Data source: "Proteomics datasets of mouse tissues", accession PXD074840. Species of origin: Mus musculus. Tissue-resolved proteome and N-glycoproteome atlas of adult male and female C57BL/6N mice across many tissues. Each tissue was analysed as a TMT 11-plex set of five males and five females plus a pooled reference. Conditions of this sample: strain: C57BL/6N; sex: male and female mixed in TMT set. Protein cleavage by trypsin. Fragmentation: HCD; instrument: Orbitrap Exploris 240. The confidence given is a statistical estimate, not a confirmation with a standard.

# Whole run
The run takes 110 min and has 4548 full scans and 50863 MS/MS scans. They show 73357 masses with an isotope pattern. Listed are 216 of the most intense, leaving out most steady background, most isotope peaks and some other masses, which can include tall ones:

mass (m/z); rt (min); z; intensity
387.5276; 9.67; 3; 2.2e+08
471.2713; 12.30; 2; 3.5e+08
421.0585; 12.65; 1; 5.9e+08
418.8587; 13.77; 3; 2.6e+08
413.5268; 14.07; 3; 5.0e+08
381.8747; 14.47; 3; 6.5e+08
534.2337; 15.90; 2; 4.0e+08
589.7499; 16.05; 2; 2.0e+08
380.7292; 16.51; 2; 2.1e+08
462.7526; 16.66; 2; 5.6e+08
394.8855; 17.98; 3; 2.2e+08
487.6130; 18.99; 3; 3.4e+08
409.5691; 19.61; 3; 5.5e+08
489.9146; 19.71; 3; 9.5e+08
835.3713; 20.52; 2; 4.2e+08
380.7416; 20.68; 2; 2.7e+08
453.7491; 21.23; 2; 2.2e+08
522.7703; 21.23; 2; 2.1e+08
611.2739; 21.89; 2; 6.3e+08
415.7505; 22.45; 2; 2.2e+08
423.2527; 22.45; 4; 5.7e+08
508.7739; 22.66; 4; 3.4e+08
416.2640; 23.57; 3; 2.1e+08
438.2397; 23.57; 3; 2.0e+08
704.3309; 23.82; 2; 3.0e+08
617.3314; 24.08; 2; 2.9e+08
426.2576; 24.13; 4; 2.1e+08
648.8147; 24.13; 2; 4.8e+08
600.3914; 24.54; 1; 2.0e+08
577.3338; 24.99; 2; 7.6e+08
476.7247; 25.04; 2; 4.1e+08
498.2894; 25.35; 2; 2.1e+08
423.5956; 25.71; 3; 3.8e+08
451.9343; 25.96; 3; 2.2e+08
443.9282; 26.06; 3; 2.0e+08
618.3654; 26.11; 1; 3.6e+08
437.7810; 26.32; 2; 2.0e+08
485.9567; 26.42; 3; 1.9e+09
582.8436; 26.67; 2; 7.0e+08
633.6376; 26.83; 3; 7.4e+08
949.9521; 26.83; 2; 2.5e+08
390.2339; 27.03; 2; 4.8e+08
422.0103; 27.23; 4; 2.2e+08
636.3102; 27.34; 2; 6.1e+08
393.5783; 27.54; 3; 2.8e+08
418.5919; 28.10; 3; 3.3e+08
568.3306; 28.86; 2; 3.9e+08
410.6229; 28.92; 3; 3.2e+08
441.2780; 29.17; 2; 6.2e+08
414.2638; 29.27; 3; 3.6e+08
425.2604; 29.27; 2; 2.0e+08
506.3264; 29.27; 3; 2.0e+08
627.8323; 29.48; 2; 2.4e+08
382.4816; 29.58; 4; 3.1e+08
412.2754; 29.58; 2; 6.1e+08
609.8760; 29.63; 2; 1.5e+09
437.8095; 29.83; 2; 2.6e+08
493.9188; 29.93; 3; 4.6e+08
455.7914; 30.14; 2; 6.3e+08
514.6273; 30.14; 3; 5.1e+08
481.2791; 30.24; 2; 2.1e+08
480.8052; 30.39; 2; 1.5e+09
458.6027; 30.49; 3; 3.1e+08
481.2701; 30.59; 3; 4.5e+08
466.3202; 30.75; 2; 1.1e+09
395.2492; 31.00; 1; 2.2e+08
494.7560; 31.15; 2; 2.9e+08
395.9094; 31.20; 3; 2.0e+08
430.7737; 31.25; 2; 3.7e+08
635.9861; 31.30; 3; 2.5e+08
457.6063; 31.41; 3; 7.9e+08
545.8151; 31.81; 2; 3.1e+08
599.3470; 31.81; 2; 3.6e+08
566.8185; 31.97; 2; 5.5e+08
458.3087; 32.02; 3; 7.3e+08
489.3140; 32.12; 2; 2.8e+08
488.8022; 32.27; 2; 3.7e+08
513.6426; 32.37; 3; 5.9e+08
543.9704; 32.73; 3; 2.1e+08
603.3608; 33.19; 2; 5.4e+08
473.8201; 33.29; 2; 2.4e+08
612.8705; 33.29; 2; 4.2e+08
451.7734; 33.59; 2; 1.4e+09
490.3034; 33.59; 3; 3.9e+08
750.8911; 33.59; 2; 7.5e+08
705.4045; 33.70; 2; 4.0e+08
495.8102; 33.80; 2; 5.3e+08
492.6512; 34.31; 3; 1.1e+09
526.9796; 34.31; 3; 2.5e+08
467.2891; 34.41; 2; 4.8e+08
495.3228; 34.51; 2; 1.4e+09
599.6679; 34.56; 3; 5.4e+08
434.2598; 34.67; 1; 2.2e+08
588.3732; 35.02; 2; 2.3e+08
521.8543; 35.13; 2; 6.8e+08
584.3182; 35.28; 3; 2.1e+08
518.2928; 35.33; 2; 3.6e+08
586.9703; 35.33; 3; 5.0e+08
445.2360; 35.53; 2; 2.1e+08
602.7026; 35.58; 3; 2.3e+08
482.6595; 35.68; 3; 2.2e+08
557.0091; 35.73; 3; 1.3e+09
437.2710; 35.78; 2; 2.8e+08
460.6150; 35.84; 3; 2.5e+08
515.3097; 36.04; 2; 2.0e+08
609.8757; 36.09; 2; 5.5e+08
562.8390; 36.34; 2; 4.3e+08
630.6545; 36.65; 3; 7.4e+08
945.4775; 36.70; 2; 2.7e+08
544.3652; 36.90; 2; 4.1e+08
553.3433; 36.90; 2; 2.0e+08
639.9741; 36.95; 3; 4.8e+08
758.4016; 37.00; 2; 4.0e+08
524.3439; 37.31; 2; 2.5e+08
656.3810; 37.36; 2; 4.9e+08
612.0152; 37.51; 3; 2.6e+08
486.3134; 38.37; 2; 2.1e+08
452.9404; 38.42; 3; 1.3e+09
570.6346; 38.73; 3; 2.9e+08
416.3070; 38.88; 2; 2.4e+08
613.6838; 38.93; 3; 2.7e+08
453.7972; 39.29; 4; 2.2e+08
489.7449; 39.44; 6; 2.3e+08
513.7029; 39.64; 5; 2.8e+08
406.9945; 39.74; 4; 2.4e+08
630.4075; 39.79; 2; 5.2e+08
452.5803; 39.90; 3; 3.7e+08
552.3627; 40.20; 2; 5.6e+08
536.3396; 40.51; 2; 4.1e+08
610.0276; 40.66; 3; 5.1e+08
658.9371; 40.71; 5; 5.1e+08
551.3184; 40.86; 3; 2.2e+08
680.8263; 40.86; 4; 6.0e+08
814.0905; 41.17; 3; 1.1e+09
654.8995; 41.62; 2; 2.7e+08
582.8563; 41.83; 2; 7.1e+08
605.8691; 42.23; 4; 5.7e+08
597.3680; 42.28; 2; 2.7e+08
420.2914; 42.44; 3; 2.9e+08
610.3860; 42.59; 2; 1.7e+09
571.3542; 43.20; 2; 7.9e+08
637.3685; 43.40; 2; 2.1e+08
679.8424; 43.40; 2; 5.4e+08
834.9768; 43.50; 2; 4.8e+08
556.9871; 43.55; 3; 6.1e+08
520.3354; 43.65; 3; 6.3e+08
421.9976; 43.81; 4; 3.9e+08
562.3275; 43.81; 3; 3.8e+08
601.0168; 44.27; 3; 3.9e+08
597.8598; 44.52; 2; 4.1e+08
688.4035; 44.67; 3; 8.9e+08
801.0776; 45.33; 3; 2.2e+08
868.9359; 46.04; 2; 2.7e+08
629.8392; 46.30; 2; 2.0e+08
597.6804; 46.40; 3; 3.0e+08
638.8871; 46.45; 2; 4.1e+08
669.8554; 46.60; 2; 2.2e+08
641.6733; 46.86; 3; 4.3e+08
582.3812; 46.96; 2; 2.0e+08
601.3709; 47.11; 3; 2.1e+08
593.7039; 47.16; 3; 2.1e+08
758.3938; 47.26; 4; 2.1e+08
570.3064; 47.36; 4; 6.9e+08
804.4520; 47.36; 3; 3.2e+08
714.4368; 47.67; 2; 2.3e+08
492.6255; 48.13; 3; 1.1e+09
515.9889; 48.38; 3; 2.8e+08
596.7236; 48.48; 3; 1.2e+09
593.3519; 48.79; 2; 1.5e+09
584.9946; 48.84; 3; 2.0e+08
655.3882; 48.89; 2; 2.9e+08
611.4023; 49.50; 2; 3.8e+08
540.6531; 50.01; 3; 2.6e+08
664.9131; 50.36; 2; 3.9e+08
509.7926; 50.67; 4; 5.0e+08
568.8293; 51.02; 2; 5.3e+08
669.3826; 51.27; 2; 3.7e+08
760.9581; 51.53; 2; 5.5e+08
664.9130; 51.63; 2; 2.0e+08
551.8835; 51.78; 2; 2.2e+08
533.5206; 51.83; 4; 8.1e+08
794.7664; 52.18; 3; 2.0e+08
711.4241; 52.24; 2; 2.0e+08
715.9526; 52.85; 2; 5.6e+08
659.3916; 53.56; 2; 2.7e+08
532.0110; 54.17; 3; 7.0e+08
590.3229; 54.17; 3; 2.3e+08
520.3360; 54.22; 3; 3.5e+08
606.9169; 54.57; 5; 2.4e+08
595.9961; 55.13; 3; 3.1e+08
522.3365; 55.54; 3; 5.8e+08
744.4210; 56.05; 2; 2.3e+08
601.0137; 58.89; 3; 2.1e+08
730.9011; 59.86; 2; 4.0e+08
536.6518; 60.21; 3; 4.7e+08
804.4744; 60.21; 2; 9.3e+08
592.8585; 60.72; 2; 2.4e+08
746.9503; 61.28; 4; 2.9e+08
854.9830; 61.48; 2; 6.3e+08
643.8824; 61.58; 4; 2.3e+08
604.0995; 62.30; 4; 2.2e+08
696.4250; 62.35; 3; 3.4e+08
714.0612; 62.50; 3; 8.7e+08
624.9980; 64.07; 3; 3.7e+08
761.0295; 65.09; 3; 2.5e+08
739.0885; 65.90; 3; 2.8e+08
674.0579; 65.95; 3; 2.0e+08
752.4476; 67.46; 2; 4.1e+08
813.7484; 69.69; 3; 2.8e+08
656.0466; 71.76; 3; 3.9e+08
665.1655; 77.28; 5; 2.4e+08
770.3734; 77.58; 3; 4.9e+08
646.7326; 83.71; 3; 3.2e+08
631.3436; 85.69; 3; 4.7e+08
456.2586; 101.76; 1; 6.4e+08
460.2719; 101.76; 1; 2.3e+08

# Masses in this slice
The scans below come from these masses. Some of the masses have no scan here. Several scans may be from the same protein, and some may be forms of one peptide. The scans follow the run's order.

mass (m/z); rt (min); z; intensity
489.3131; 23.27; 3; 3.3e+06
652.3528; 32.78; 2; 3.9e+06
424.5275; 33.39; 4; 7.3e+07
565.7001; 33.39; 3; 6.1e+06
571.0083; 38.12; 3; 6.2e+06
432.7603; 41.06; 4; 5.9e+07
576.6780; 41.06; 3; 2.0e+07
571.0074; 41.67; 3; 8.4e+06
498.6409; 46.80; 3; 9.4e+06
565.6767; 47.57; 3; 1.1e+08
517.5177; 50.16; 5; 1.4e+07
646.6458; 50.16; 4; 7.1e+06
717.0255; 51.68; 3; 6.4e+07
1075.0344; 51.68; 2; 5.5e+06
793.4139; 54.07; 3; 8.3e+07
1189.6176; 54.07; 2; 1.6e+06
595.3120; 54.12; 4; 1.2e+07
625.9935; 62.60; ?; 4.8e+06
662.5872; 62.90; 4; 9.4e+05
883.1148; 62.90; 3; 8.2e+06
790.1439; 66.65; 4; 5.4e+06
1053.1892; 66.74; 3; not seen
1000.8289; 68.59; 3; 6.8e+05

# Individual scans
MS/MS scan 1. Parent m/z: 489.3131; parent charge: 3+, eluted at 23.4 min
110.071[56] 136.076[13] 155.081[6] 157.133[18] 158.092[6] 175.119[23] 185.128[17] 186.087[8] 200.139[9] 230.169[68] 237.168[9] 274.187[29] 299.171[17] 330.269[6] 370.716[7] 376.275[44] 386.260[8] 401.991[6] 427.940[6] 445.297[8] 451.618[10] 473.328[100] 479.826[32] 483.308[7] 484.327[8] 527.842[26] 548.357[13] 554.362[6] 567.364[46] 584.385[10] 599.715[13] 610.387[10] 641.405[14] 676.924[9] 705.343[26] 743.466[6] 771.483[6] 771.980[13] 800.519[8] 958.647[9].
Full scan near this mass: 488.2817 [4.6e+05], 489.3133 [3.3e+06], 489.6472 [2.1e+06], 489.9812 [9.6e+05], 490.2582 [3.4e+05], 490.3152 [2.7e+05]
Call: LANLSK(+229.16)HPK(+229.16) (99%)
Source protein: Creatine kinase M-type (Ckm, P07310)
Annotation: 110.071 Imm-H; 157.133 a2; 158.092 int AN-CO; 185.128 b2; 186.087 int AN; 230.169 whole tag; 237.168 y2(2+); 299.171 b3; 376.275 y1; 427.940 y7(3+); 445.297 int SK(+229.16); 451.618 y8(3+); 473.328 y2; 483.308 precursor-H2O(3+); 484.327 y4(2+); 527.842 y5(2+); 584.385 y6(2+); 610.387 y3; 641.405 y7(2+); 676.924 y8(2+)

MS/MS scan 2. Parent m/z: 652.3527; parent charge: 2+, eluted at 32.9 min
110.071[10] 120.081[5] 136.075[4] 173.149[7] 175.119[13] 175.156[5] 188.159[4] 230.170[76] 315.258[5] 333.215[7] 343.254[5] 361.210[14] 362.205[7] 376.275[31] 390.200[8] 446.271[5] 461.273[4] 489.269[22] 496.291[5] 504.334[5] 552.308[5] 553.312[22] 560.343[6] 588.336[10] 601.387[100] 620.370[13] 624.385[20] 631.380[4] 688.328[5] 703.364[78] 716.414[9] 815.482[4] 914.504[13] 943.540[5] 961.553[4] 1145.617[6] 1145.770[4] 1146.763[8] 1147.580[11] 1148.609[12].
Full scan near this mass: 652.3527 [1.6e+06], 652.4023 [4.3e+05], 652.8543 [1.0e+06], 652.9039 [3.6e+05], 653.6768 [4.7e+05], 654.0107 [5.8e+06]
Call: (+229.16)-C(+57.02)PSNLGTGLR (75%); alternatively something unlisted (25%)
Source protein: Creatine kinase M-type (Ckm, P07310) (or a close relative), if the peptide is right
Annotation: 175.119 y1; 230.170 whole tag; 362.205 a1; 390.200 b1; 446.271 y4; 688.328 b4; 914.504 y9

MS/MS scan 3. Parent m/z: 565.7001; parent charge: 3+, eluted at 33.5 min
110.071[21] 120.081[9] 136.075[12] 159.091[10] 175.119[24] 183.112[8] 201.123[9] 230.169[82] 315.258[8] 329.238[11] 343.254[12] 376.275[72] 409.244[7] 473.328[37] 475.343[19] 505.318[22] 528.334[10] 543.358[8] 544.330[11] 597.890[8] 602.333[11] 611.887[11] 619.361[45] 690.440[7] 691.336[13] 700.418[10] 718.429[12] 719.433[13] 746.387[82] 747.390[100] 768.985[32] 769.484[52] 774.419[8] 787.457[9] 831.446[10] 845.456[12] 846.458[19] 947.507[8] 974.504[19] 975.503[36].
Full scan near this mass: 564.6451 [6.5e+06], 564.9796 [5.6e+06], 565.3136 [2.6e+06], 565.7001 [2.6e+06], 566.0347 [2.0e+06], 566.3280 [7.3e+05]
Compared with scan 1, this peptide measures about 229.16 Da heavier. Shared peaks include scan 1's y1 and y2. Shifted by that mass: that scan's b3 to 528.334.
Call: (+229.16)-LANLSK(+229.16)HPK(+229.16) (99%)
Source protein: Creatine kinase M-type (Ckm, P07310)
Annotation: 110.071 Imm-H; 230.169 whole tag; 315.258 a1; 343.254 b1; 376.275 y1; 473.328 y2; 528.334 b3; 543.358 b6(2+); 611.887 b7(2+)

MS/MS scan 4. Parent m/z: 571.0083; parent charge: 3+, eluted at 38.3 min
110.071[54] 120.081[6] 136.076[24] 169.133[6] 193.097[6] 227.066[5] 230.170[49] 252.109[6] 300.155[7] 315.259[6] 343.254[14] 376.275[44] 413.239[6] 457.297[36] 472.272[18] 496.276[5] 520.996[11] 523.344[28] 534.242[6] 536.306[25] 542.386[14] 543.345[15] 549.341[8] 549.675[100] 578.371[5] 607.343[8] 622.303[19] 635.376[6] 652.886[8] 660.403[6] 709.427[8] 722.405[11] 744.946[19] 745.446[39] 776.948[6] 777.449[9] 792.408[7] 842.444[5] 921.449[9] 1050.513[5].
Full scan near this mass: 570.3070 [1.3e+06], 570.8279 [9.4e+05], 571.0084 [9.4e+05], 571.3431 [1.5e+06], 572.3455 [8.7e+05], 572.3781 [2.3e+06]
Call: (+229.16)-LM(+15.99)VEMEK(+229.16)K(+229.16) (45%); alternatively (+229.16)-LMVEM(+15.99)EK(+229.16)K(+229.16) (45%)
The doubt is over which residue is modified.
Source protein: Creatine kinase M-type (Ckm, P07310)
Annotation (best match): 230.170 whole tag; 315.259 a1; 343.254 b1; 376.275 y1; 472.272 b2-H2O; 549.675 precursor-CH4SO(3+)

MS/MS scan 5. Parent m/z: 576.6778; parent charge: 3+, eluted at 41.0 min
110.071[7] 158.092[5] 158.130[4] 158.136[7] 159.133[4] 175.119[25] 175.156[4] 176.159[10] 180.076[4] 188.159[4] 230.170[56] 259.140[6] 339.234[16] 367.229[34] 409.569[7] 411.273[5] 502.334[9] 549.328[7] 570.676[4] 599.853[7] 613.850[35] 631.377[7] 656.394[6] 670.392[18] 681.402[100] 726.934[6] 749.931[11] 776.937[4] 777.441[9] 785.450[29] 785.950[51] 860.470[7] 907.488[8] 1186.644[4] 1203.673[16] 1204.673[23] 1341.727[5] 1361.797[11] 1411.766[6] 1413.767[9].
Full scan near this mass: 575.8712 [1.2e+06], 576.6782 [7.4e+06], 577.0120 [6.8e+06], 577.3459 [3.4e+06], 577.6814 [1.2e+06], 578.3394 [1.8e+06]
Call: (+229.16)-HPK(+229.16)FEEILTR (99%)
Source protein: Creatine kinase M-type (Ckm, P07310)
Annotation: 110.071 Imm-H; 158.092 y1-NH3; 175.119 y1; 230.170 whole tag; 259.140 y2-NH3; 339.234 a1; 367.229 b1; 411.273 b3(2+); 502.334 y4; 549.328 b5(2+); 570.676 precursor-H2O(3+); 613.850 b6(2+); 631.377 y5; 670.392 b7(2+); 681.402 y9(2+); 726.934 b8(2+); 860.470 int PK(+229.16)FEE; 907.488 y7; 1361.797 y9

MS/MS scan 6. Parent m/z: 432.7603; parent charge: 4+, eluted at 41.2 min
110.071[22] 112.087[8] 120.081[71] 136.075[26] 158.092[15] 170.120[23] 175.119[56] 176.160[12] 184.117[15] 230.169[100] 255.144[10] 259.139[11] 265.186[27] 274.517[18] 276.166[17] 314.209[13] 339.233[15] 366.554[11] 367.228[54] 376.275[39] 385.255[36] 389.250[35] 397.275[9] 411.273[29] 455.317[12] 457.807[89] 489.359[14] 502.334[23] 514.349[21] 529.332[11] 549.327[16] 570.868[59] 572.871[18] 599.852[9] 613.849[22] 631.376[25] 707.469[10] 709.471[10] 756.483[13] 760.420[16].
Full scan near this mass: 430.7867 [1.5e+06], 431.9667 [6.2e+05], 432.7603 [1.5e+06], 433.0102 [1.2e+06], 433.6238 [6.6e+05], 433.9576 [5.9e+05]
The same neutral mass as scan 5, at another charge and at about the same time. The peaks in common include that scan's b1, b3(2+), b5(2+), b6(2+), y1, y4 and y5.
Call: (+229.16)-HPK(+229.16)FEEILTR (99%)
Source protein: Creatine kinase M-type (Ckm, P07310)
Annotation: 110.071 Imm-H; 112.087 Imm-R-NH3; 120.081 Imm-F; 158.092 y1-NH3; 175.119 y1; 184.117 b1(2+); 230.169 whole tag; 259.139 y2-NH3; 274.517 b3(3+); 276.166 y2; 339.233 a1; 366.554 b5(3+); 367.228 b1; 389.250 y3; 411.273 b3(2+); 455.317 int PK(+229.16); 502.334 y4; 549.327 b5(2+); 613.849 b6(2+); 631.376 y5; 760.420 y6

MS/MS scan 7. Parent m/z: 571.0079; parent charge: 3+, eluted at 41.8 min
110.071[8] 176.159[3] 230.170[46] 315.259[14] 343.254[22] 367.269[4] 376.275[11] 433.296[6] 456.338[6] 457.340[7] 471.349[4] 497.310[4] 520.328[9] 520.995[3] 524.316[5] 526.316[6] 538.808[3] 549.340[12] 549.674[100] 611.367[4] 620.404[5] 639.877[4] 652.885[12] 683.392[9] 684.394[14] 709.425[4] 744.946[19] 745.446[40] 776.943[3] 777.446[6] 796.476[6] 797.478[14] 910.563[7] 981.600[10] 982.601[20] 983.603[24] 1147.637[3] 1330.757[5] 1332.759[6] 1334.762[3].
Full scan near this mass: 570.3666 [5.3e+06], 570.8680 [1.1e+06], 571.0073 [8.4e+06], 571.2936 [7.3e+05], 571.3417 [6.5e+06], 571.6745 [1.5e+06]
Call: (+229.16)-LM(+15.99)VEMEK(+229.16)K(+229.16) (90%)
Source protein: Creatine kinase M-type (Ckm, P07310)
Annotation: 230.170 whole tag; 315.259 a1; 343.254 b1; 367.269 y2(2+); 376.275 y1; 497.310 y4(2+); 549.674 precursor-CH4SO(3+); 611.367 y6(2+)

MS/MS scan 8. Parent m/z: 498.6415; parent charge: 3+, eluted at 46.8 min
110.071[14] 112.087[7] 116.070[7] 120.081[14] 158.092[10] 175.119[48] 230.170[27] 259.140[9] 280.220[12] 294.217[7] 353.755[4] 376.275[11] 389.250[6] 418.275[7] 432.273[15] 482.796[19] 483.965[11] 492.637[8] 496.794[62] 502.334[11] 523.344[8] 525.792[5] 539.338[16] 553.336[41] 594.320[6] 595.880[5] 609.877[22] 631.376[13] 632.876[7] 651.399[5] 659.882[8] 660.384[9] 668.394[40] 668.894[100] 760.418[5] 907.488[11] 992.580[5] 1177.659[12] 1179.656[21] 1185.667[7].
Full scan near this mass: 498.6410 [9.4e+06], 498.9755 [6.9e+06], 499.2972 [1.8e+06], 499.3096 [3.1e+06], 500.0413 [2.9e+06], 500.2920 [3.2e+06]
Against scan 5, the neutral mass is about 234.11 Da lighter. The peaks in common include that scan's y1, y4, y5 and y7. Moved by the same mass, divided by the ion's charge: that scan's b3(2+) to 294.217 (b1(2+) here), b5(2+) to 432.273 (b3(2+) here), b6(2+) to 496.794 (b4(2+) here), b7(2+) to 553.336 (b5(2+) here), b8(2+) to 609.877 (b6(2+) here).
Call: (+229.16)-K(+229.16)FEEILTR (99%)
Source protein: Creatine kinase M-type (Ckm, P07310)
Annotation: 112.087 Imm-R-NH3; 120.081 Imm-F; 158.092 y1-NH3; 175.119 y1; 230.170 whole tag; 259.140 y2-NH3; 294.217 b1(2+); 389.250 y3; 432.273 b3(2+); 492.637 precursor-H2O(3+); 496.794 b4(2+); 502.334 y4; 553.336 b5(2+); 609.877 b6(2+); 631.376 y5; 651.399 b7-H2O(2+); 760.418 y6; 907.488 y7; 992.580 b4

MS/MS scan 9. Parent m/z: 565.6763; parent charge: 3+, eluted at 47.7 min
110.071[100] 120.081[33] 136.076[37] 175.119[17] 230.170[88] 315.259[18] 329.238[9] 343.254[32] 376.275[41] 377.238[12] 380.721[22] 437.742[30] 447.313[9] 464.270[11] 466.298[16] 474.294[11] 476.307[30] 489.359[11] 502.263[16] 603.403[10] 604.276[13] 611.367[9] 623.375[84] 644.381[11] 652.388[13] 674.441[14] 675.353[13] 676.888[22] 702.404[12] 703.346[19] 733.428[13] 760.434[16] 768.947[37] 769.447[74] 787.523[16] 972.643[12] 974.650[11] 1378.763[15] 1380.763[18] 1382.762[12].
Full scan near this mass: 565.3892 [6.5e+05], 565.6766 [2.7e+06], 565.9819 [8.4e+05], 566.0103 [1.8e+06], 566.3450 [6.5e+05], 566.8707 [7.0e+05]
Relative to scan 7, the neutral mass is about 15.99 Da lighter. The peaks in common include scan 7's b1, y1 and y6(2+).
Call: (+229.16)-LMVEMEK(+229.16)K(+229.16) (90%)
Source protein: Creatine kinase M-type (Ckm, P07310)
Annotation: 230.170 whole tag; 315.259 a1; 343.254 b1; 376.275 y1; 474.294 b2; 611.367 y6(2+); 676.888 y7(2+); 702.404 b4

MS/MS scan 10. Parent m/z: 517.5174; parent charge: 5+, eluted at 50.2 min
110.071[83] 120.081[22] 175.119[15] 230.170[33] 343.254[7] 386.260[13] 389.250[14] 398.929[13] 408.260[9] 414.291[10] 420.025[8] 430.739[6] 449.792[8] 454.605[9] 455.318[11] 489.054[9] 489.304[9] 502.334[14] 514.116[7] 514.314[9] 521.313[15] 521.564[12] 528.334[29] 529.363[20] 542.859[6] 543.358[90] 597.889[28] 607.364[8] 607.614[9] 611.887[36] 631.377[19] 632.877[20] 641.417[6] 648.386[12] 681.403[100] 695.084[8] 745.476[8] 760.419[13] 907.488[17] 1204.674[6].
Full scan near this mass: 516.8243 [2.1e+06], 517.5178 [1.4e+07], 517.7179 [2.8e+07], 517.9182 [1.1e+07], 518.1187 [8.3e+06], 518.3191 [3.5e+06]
Against scan 6, the neutral mass is about 855.54 Da heavier. The peaks in common include scan 6's y1, y3, y4, y5 and y6. Moved by the same mass, divided by the ion's charge: that scan's b1(2+) to 611.887 (b7(2+) here).
Call: (+229.16)-LANLSK(+229.16)HPK(+229.16)FEEILTR (99%)
Source protein: Creatine kinase M-type (Ckm, P07310)
Annotation: 110.071 Imm-H; 120.081 Imm-F; 175.119 y1; 230.170 whole tag; 343.254 b1; 389.250 y3; 408.260 b7(3+); 414.291 b2; 454.605 y9(3+); 455.318 int PK(+229.16); 502.334 y4; 514.116 precursor-NH3(5+); 514.314 precursor-NH3(5+) isotope; 528.334 b3; 543.358 b6(2+); 611.887 b7(2+); 631.377 y5; 632.877 y8(2+); 641.417 b4; 648.386 y12(3+); 681.403 y9(2+); 760.419 y6; 907.488 y7

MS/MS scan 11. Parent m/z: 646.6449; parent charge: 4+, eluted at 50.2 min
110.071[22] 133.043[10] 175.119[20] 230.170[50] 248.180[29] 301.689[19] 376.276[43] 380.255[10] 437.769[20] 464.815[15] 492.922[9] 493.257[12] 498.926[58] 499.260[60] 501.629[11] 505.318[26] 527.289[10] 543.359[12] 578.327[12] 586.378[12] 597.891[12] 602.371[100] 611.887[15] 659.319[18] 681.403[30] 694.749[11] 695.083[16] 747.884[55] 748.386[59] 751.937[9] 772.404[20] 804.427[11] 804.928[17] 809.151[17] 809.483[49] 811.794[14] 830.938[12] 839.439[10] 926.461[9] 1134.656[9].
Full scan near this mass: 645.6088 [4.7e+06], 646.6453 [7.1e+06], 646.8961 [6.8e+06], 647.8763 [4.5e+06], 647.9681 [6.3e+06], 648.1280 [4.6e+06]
Same neutral mass as scan 10, at another charge and at about the same time. Recurring here: scan 10's b6(2+), b7(2+), y1 and y9(2+).
Call: (+229.16)-LANLSK(+229.16)HPK(+229.16)FEEILTR (90%)
Source protein: Creatine kinase M-type (Ckm, P07310)
Annotation: 110.071 Imm-H; 175.119 y1; 230.170 whole tag; 543.359 b6(2+); 611.887 b7(2+); 681.403 y9(2+); 694.749 b12(3+); 695.083 b12(3+) isotope

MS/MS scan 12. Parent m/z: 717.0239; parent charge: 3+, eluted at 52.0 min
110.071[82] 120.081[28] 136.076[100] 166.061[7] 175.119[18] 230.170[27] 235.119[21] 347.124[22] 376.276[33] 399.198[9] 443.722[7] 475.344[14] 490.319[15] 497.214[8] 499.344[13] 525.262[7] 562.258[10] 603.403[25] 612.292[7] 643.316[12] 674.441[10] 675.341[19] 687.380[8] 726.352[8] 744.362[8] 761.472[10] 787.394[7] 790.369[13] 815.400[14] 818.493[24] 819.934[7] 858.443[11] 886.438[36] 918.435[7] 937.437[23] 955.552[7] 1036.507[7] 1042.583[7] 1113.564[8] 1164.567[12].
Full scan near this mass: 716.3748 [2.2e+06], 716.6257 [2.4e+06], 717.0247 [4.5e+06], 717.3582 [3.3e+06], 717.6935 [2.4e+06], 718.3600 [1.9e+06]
Call: RGTGGVDTAAVGAVFDISNADR (99%)
Source protein: Creatine kinase M-type (Ckm, P07310)
Annotation: 120.081 Imm-F; 175.119 y1; 399.198 b9-H2O(2+); 443.722 b10(2+); 562.258 y5; 643.316 b7; 675.341 y6; 726.352 b8-H2O; 744.362 b8; 790.369 y7; 815.400 b9; 858.443 a10; 886.438 b10; 937.437 y8; 1036.507 y9; 1113.564 b13; 1164.567 y11

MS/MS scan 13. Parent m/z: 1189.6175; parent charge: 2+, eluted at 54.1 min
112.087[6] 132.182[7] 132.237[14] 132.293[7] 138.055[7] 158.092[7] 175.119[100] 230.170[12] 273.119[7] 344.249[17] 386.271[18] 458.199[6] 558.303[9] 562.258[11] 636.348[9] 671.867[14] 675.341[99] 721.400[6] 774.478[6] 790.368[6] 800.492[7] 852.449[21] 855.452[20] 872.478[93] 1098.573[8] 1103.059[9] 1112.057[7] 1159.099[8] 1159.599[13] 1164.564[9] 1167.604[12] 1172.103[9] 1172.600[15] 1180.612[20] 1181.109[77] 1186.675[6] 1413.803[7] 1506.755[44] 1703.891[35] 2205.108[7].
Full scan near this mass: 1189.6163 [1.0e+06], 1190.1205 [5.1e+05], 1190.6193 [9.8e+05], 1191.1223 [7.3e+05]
Against scan 12, this peptide measures about 229.17 Da heavier. Recurring here: scan 12's y1, y5, y6, y7 and y11. Shifted by that mass: that scan's b7 to 872.478.
Call: (+229.16)-RGTGGVDTAAVGAVFDISNADR (90%)
Source protein: Creatine kinase M-type (Ckm, P07310)
Annotation: 112.087 Imm-R-NH3; 158.092 y1-NH3; 175.119 y1; 230.170 whole tag; 273.119 y2-NH3; 386.271 b1; 458.199 y4-NH3; 562.258 y5; 636.348 b12(2+); 671.867 b13(2+); 675.341 y6; 721.400 b14(2+); 790.368 y7; 852.449 b16(2+); 855.452 b7-NH3; 872.478 b7; 1098.573 b10-NH3; 1164.564 y11; 1180.612 precursor-H2O(2+); 1181.109 precursor-NH3(2+); 1506.755 y15; 1703.891 b16

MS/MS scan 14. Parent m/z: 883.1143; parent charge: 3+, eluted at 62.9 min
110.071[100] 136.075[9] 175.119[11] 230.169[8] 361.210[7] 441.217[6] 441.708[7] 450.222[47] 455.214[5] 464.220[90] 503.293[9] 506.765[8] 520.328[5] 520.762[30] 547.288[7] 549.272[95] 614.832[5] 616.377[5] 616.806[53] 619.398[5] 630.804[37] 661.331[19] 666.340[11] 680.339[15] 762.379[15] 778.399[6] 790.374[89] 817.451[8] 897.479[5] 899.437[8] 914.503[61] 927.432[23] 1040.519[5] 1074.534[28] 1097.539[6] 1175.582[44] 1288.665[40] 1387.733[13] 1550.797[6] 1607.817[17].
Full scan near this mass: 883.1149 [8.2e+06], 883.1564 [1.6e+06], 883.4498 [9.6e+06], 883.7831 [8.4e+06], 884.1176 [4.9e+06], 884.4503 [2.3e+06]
Call: (+229.16)-MWNEHLGYVLTC(+57.02)PSNLGTGLR (99%)
Source protein: Creatine kinase M-type (Ckm, P07310)
Annotation: 110.071 Imm-H; 136.075 Imm-Y; 175.119 y1; 230.169 whole tag; 361.210 b1; 455.214 b5-H2O(2+); 464.220 b5(2+); 503.293 y5; 520.762 b6(2+); 547.288 b2; 549.272 b7(2+); 616.377 y6; 630.804 b8(2+); 661.331 b3; 680.339 b9(2+); 762.379 a4; 778.399 b11-H2O(2+); 790.374 b4; 817.451 y8; 897.479 y9-NH3; 899.437 a5; 914.503 y9; 927.432 b5; 1040.519 b6; 1074.534 y10; 1097.539 b7; 1175.582 y11; 1288.665 y12; 1387.733 y13; 1550.797 y14; 1607.817 y15

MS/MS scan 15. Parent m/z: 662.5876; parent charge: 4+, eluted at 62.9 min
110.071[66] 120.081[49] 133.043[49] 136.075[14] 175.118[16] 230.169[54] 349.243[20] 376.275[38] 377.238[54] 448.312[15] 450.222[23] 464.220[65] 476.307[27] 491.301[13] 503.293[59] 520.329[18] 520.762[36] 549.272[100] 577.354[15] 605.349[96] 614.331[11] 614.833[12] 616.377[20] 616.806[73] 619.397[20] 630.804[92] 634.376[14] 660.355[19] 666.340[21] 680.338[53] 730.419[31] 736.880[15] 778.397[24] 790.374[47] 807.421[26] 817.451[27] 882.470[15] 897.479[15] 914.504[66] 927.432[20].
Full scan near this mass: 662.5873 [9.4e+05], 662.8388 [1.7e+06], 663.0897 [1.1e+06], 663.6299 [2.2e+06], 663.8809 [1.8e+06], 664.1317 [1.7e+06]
The same neutral mass as scan 14, in a different charge state and at about the same time. Shared peaks include scan 14's b7(2+), b8(2+), b9(2+), y1, y5, y6, y8 and y9.
Call: (+229.16)-MWNEHLGYVLTC(+57.02)PSNLGTGLR (99%)
Source protein: Creatine kinase M-type (Ckm, P07310)
Annotation: 110.071 Imm-H; 133.043 Imm-C(cam); 136.075 Imm-Y; 175.118 y1; 230.169 whole tag; 464.220 b5(2+); 503.293 y5; 520.762 b6(2+); 549.272 b7(2+); 616.377 y6; 630.804 b8(2+); 680.338 b9(2+); 730.419 y7; 736.880 b10(2+); 778.397 b11-H2O(2+); 790.374 b4; 817.451 y8; 897.479 y9-NH3; 914.504 y9; 927.432 b5

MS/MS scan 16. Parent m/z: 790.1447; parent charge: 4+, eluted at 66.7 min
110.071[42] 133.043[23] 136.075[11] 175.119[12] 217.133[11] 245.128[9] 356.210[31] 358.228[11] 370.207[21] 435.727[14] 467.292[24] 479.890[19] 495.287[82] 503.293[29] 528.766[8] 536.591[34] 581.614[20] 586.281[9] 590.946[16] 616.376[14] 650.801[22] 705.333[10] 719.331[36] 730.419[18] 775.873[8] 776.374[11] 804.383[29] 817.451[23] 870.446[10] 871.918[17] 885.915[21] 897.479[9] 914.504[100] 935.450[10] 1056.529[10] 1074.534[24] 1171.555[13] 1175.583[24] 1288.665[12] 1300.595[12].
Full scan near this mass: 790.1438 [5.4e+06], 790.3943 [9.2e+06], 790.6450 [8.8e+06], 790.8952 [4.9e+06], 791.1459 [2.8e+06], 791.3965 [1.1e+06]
Compared with scan 15, the neutral mass is about 510.23 Da heavier. Recurring here: scan 15's y1, y5, y6, y7, y8 and y9. Shifted by that mass, divided by the ion's charge: scan 15's b4 to 1300.595 (b9 here), b5(2+) to 719.331 (b10(2+) here), b6(2+) to 775.873 (b11(2+) here), b7(2+) to 804.383 (b12(2+) here), b8(2+) to 885.915 (b13(2+) here).
Call: (+229.16)-AGHPFMWN(+0.98)EHLGYVLTC(+57.02)PSNLGTGLR (99%)
Source protein: Creatine kinase M-type (Ckm, P07310)
Annotation: 110.071 Imm-H; 133.043 Imm-C(cam); 136.075 Imm-Y; 175.119 y1; 217.133 int PF-CO; 245.128 int PF; 358.228 b2; 370.207 b5(2+); 435.727 b6(2+); 467.292 a3; 479.890 b10(3+); 495.287 b3; 503.293 y5; 528.766 b7(2+); 536.591 b12(3+); 586.281 b8(2+); 590.946 b13(3+); 616.376 y6; 650.801 b9(2+); 719.331 b10(2+); 730.419 y7; 775.873 b11(2+); 776.374 b11(2+) isotope; 804.383 b12(2+); 817.451 y8; 870.446 b6; 885.915 b13(2+); 897.479 y9-NH3; 914.504 y9; 935.450 b14(2+); 1056.529 b7; 1074.534 y10; 1171.555 b8; 1175.583 y11; 1288.665 y12; 1300.595 b9

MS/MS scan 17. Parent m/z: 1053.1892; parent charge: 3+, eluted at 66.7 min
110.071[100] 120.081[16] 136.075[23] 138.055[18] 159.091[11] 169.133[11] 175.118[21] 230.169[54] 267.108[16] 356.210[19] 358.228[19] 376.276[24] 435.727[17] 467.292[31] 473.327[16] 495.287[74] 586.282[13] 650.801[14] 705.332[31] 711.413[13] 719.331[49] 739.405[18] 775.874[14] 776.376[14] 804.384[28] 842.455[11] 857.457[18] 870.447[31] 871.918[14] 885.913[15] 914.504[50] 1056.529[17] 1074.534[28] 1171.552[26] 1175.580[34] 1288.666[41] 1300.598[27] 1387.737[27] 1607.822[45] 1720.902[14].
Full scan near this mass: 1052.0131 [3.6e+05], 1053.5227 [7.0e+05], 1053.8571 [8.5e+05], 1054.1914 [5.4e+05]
The same neutral mass as scan 16, at another charge and at about the same time. Recurring here: scan 16's b11(2+), b12(2+), b13(2+), y1, y9, y10, y11 and y12.
Call: (+229.16)-AGHPFMWN(+0.98)EHLGYVLTC(+57.02)PSNLGTGLR (99%)
Source protein: Creatine kinase M-type (Ckm, P07310)
Annotation: 110.071 Imm-H; 120.081 Imm-F; 136.075 Imm-Y; 159.091 Imm-W; 175.118 y1; 230.169 whole tag; 267.108 int EH; 358.228 b2; 435.727 b6(2+); 467.292 a3; 495.287 b3; 586.282 b8(2+); 650.801 b9(2+); 711.413 a5; 719.331 b10(2+); 739.405 b5; 775.874 b11(2+); 776.376 b11(2+) isotope; 804.384 b12(2+); 842.455 a6; 870.447 b6; 885.913 b13(2+); 914.504 y9; 1056.529 b7; 1074.534 y10; 1171.552 b8; 1175.580 y11; 1288.666 y12; 1300.598 b9; 1387.737 y13; 1607.822 y15; 1720.902 y16

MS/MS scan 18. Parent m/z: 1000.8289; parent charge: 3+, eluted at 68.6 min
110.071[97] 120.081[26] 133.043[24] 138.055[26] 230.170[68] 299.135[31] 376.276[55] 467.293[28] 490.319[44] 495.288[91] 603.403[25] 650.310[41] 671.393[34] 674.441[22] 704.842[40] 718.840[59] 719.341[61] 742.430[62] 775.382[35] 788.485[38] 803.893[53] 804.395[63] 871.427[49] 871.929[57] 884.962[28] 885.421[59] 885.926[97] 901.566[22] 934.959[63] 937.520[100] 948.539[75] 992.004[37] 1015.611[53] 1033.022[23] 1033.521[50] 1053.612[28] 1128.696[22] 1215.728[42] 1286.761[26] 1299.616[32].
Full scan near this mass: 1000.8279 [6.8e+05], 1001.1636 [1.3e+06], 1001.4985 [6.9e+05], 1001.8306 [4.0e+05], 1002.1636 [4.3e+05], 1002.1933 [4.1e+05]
Call: (+229.16)-AGHPFMWNEHLGYVLTC(+57.02)PSNLGTGL (90%)
Source protein: Creatine kinase M-type (Ckm, P07310)
Annotation: 110.071 Imm-H; 120.081 Imm-F; 133.043 Imm-C(cam); 230.170 whole tag; 299.135 int PSN; 467.293 a3; 495.288 b3; 650.310 b9(2+); 718.840 b10(2+); 719.341 b10(2+) isotope; 775.382 b11(2+); 803.893 b12(2+); 804.395 b12(2+) isotope; 885.421 b13(2+); 885.926 b13(2+) isotope; 934.959 b14(2+); 1033.022 b16-H2O(2+); 1033.521 b16-NH3(2+); 1299.616 b9

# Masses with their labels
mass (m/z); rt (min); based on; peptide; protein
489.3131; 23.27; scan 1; LANLSK(+229.16)HPK(+229.16); Ckm
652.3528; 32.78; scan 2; (+229.16)-C(+57.02)PSNLGTGLR (uncertain); Ckm (or a close relative), if the peptide is right
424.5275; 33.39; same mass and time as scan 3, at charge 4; (+229.16)-LANLSK(+229.16)HPK(+229.16); Ckm
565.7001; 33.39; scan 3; (+229.16)-LANLSK(+229.16)HPK(+229.16); Ckm
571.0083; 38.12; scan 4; (+229.16)-LM(+15.99)VEMEK(+229.16)K(+229.16) (site uncertain); Ckm
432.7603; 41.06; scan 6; (+229.16)-HPK(+229.16)FEEILTR; Ckm
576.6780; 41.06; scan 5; (+229.16)-HPK(+229.16)FEEILTR; Ckm
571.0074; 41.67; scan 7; (+229.16)-LM(+15.99)VEMEK(+229.16)K(+229.16); Ckm
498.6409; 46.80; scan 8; (+229.16)-K(+229.16)FEEILTR; Ckm
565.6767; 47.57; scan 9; (+229.16)-LMVEMEK(+229.16)K(+229.16); Ckm
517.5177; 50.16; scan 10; (+229.16)-LANLSK(+229.16)HPK(+229.16)FEEILTR; Ckm
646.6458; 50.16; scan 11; (+229.16)-LANLSK(+229.16)HPK(+229.16)FEEILTR; Ckm
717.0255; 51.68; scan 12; RGTGGVDTAAVGAVFDISNADR; Ckm
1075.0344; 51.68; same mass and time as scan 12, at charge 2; RGTGGVDTAAVGAVFDISNADR; Ckm
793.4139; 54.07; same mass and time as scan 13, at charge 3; (+229.16)-RGTGGVDTAAVGAVFDISNADR; Ckm
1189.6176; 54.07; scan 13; (+229.16)-RGTGGVDTAAVGAVFDISNADR; Ckm
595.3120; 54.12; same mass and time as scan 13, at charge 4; (+229.16)-RGTGGVDTAAVGAVFDISNADR; Ckm
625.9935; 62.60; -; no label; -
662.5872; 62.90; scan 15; (+229.16)-MWNEHLGYVLTC(+57.02)PSNLGTGLR; Ckm
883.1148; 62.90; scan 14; (+229.16)-MWNEHLGYVLTC(+57.02)PSNLGTGLR; Ckm
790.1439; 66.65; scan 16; (+229.16)-AGHPFMWN(+0.98)EHLGYVLTC(+57.02)PSNLGTGLR; Ckm
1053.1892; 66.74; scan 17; (+229.16)-AGHPFMWN(+0.98)EHLGYVLTC(+57.02)PSNLGTGLR; Ckm
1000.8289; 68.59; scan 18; (+229.16)-AGHPFMWNEHLGYVLTC(+57.02)PSNLGTGL; Ckm

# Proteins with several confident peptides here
- Scans 1, 3, 4, 5, 6, 7, 8, 9, 10, 11, 12, 13, 14, 15, 16, 17 and 18: 9 peptides of Creatine kinase M-type (Ckm, P07310). These scans cover residues 267-292, 299-314, 320-341 and 359-366 of its 381 residues. Scan 2 may belong here too.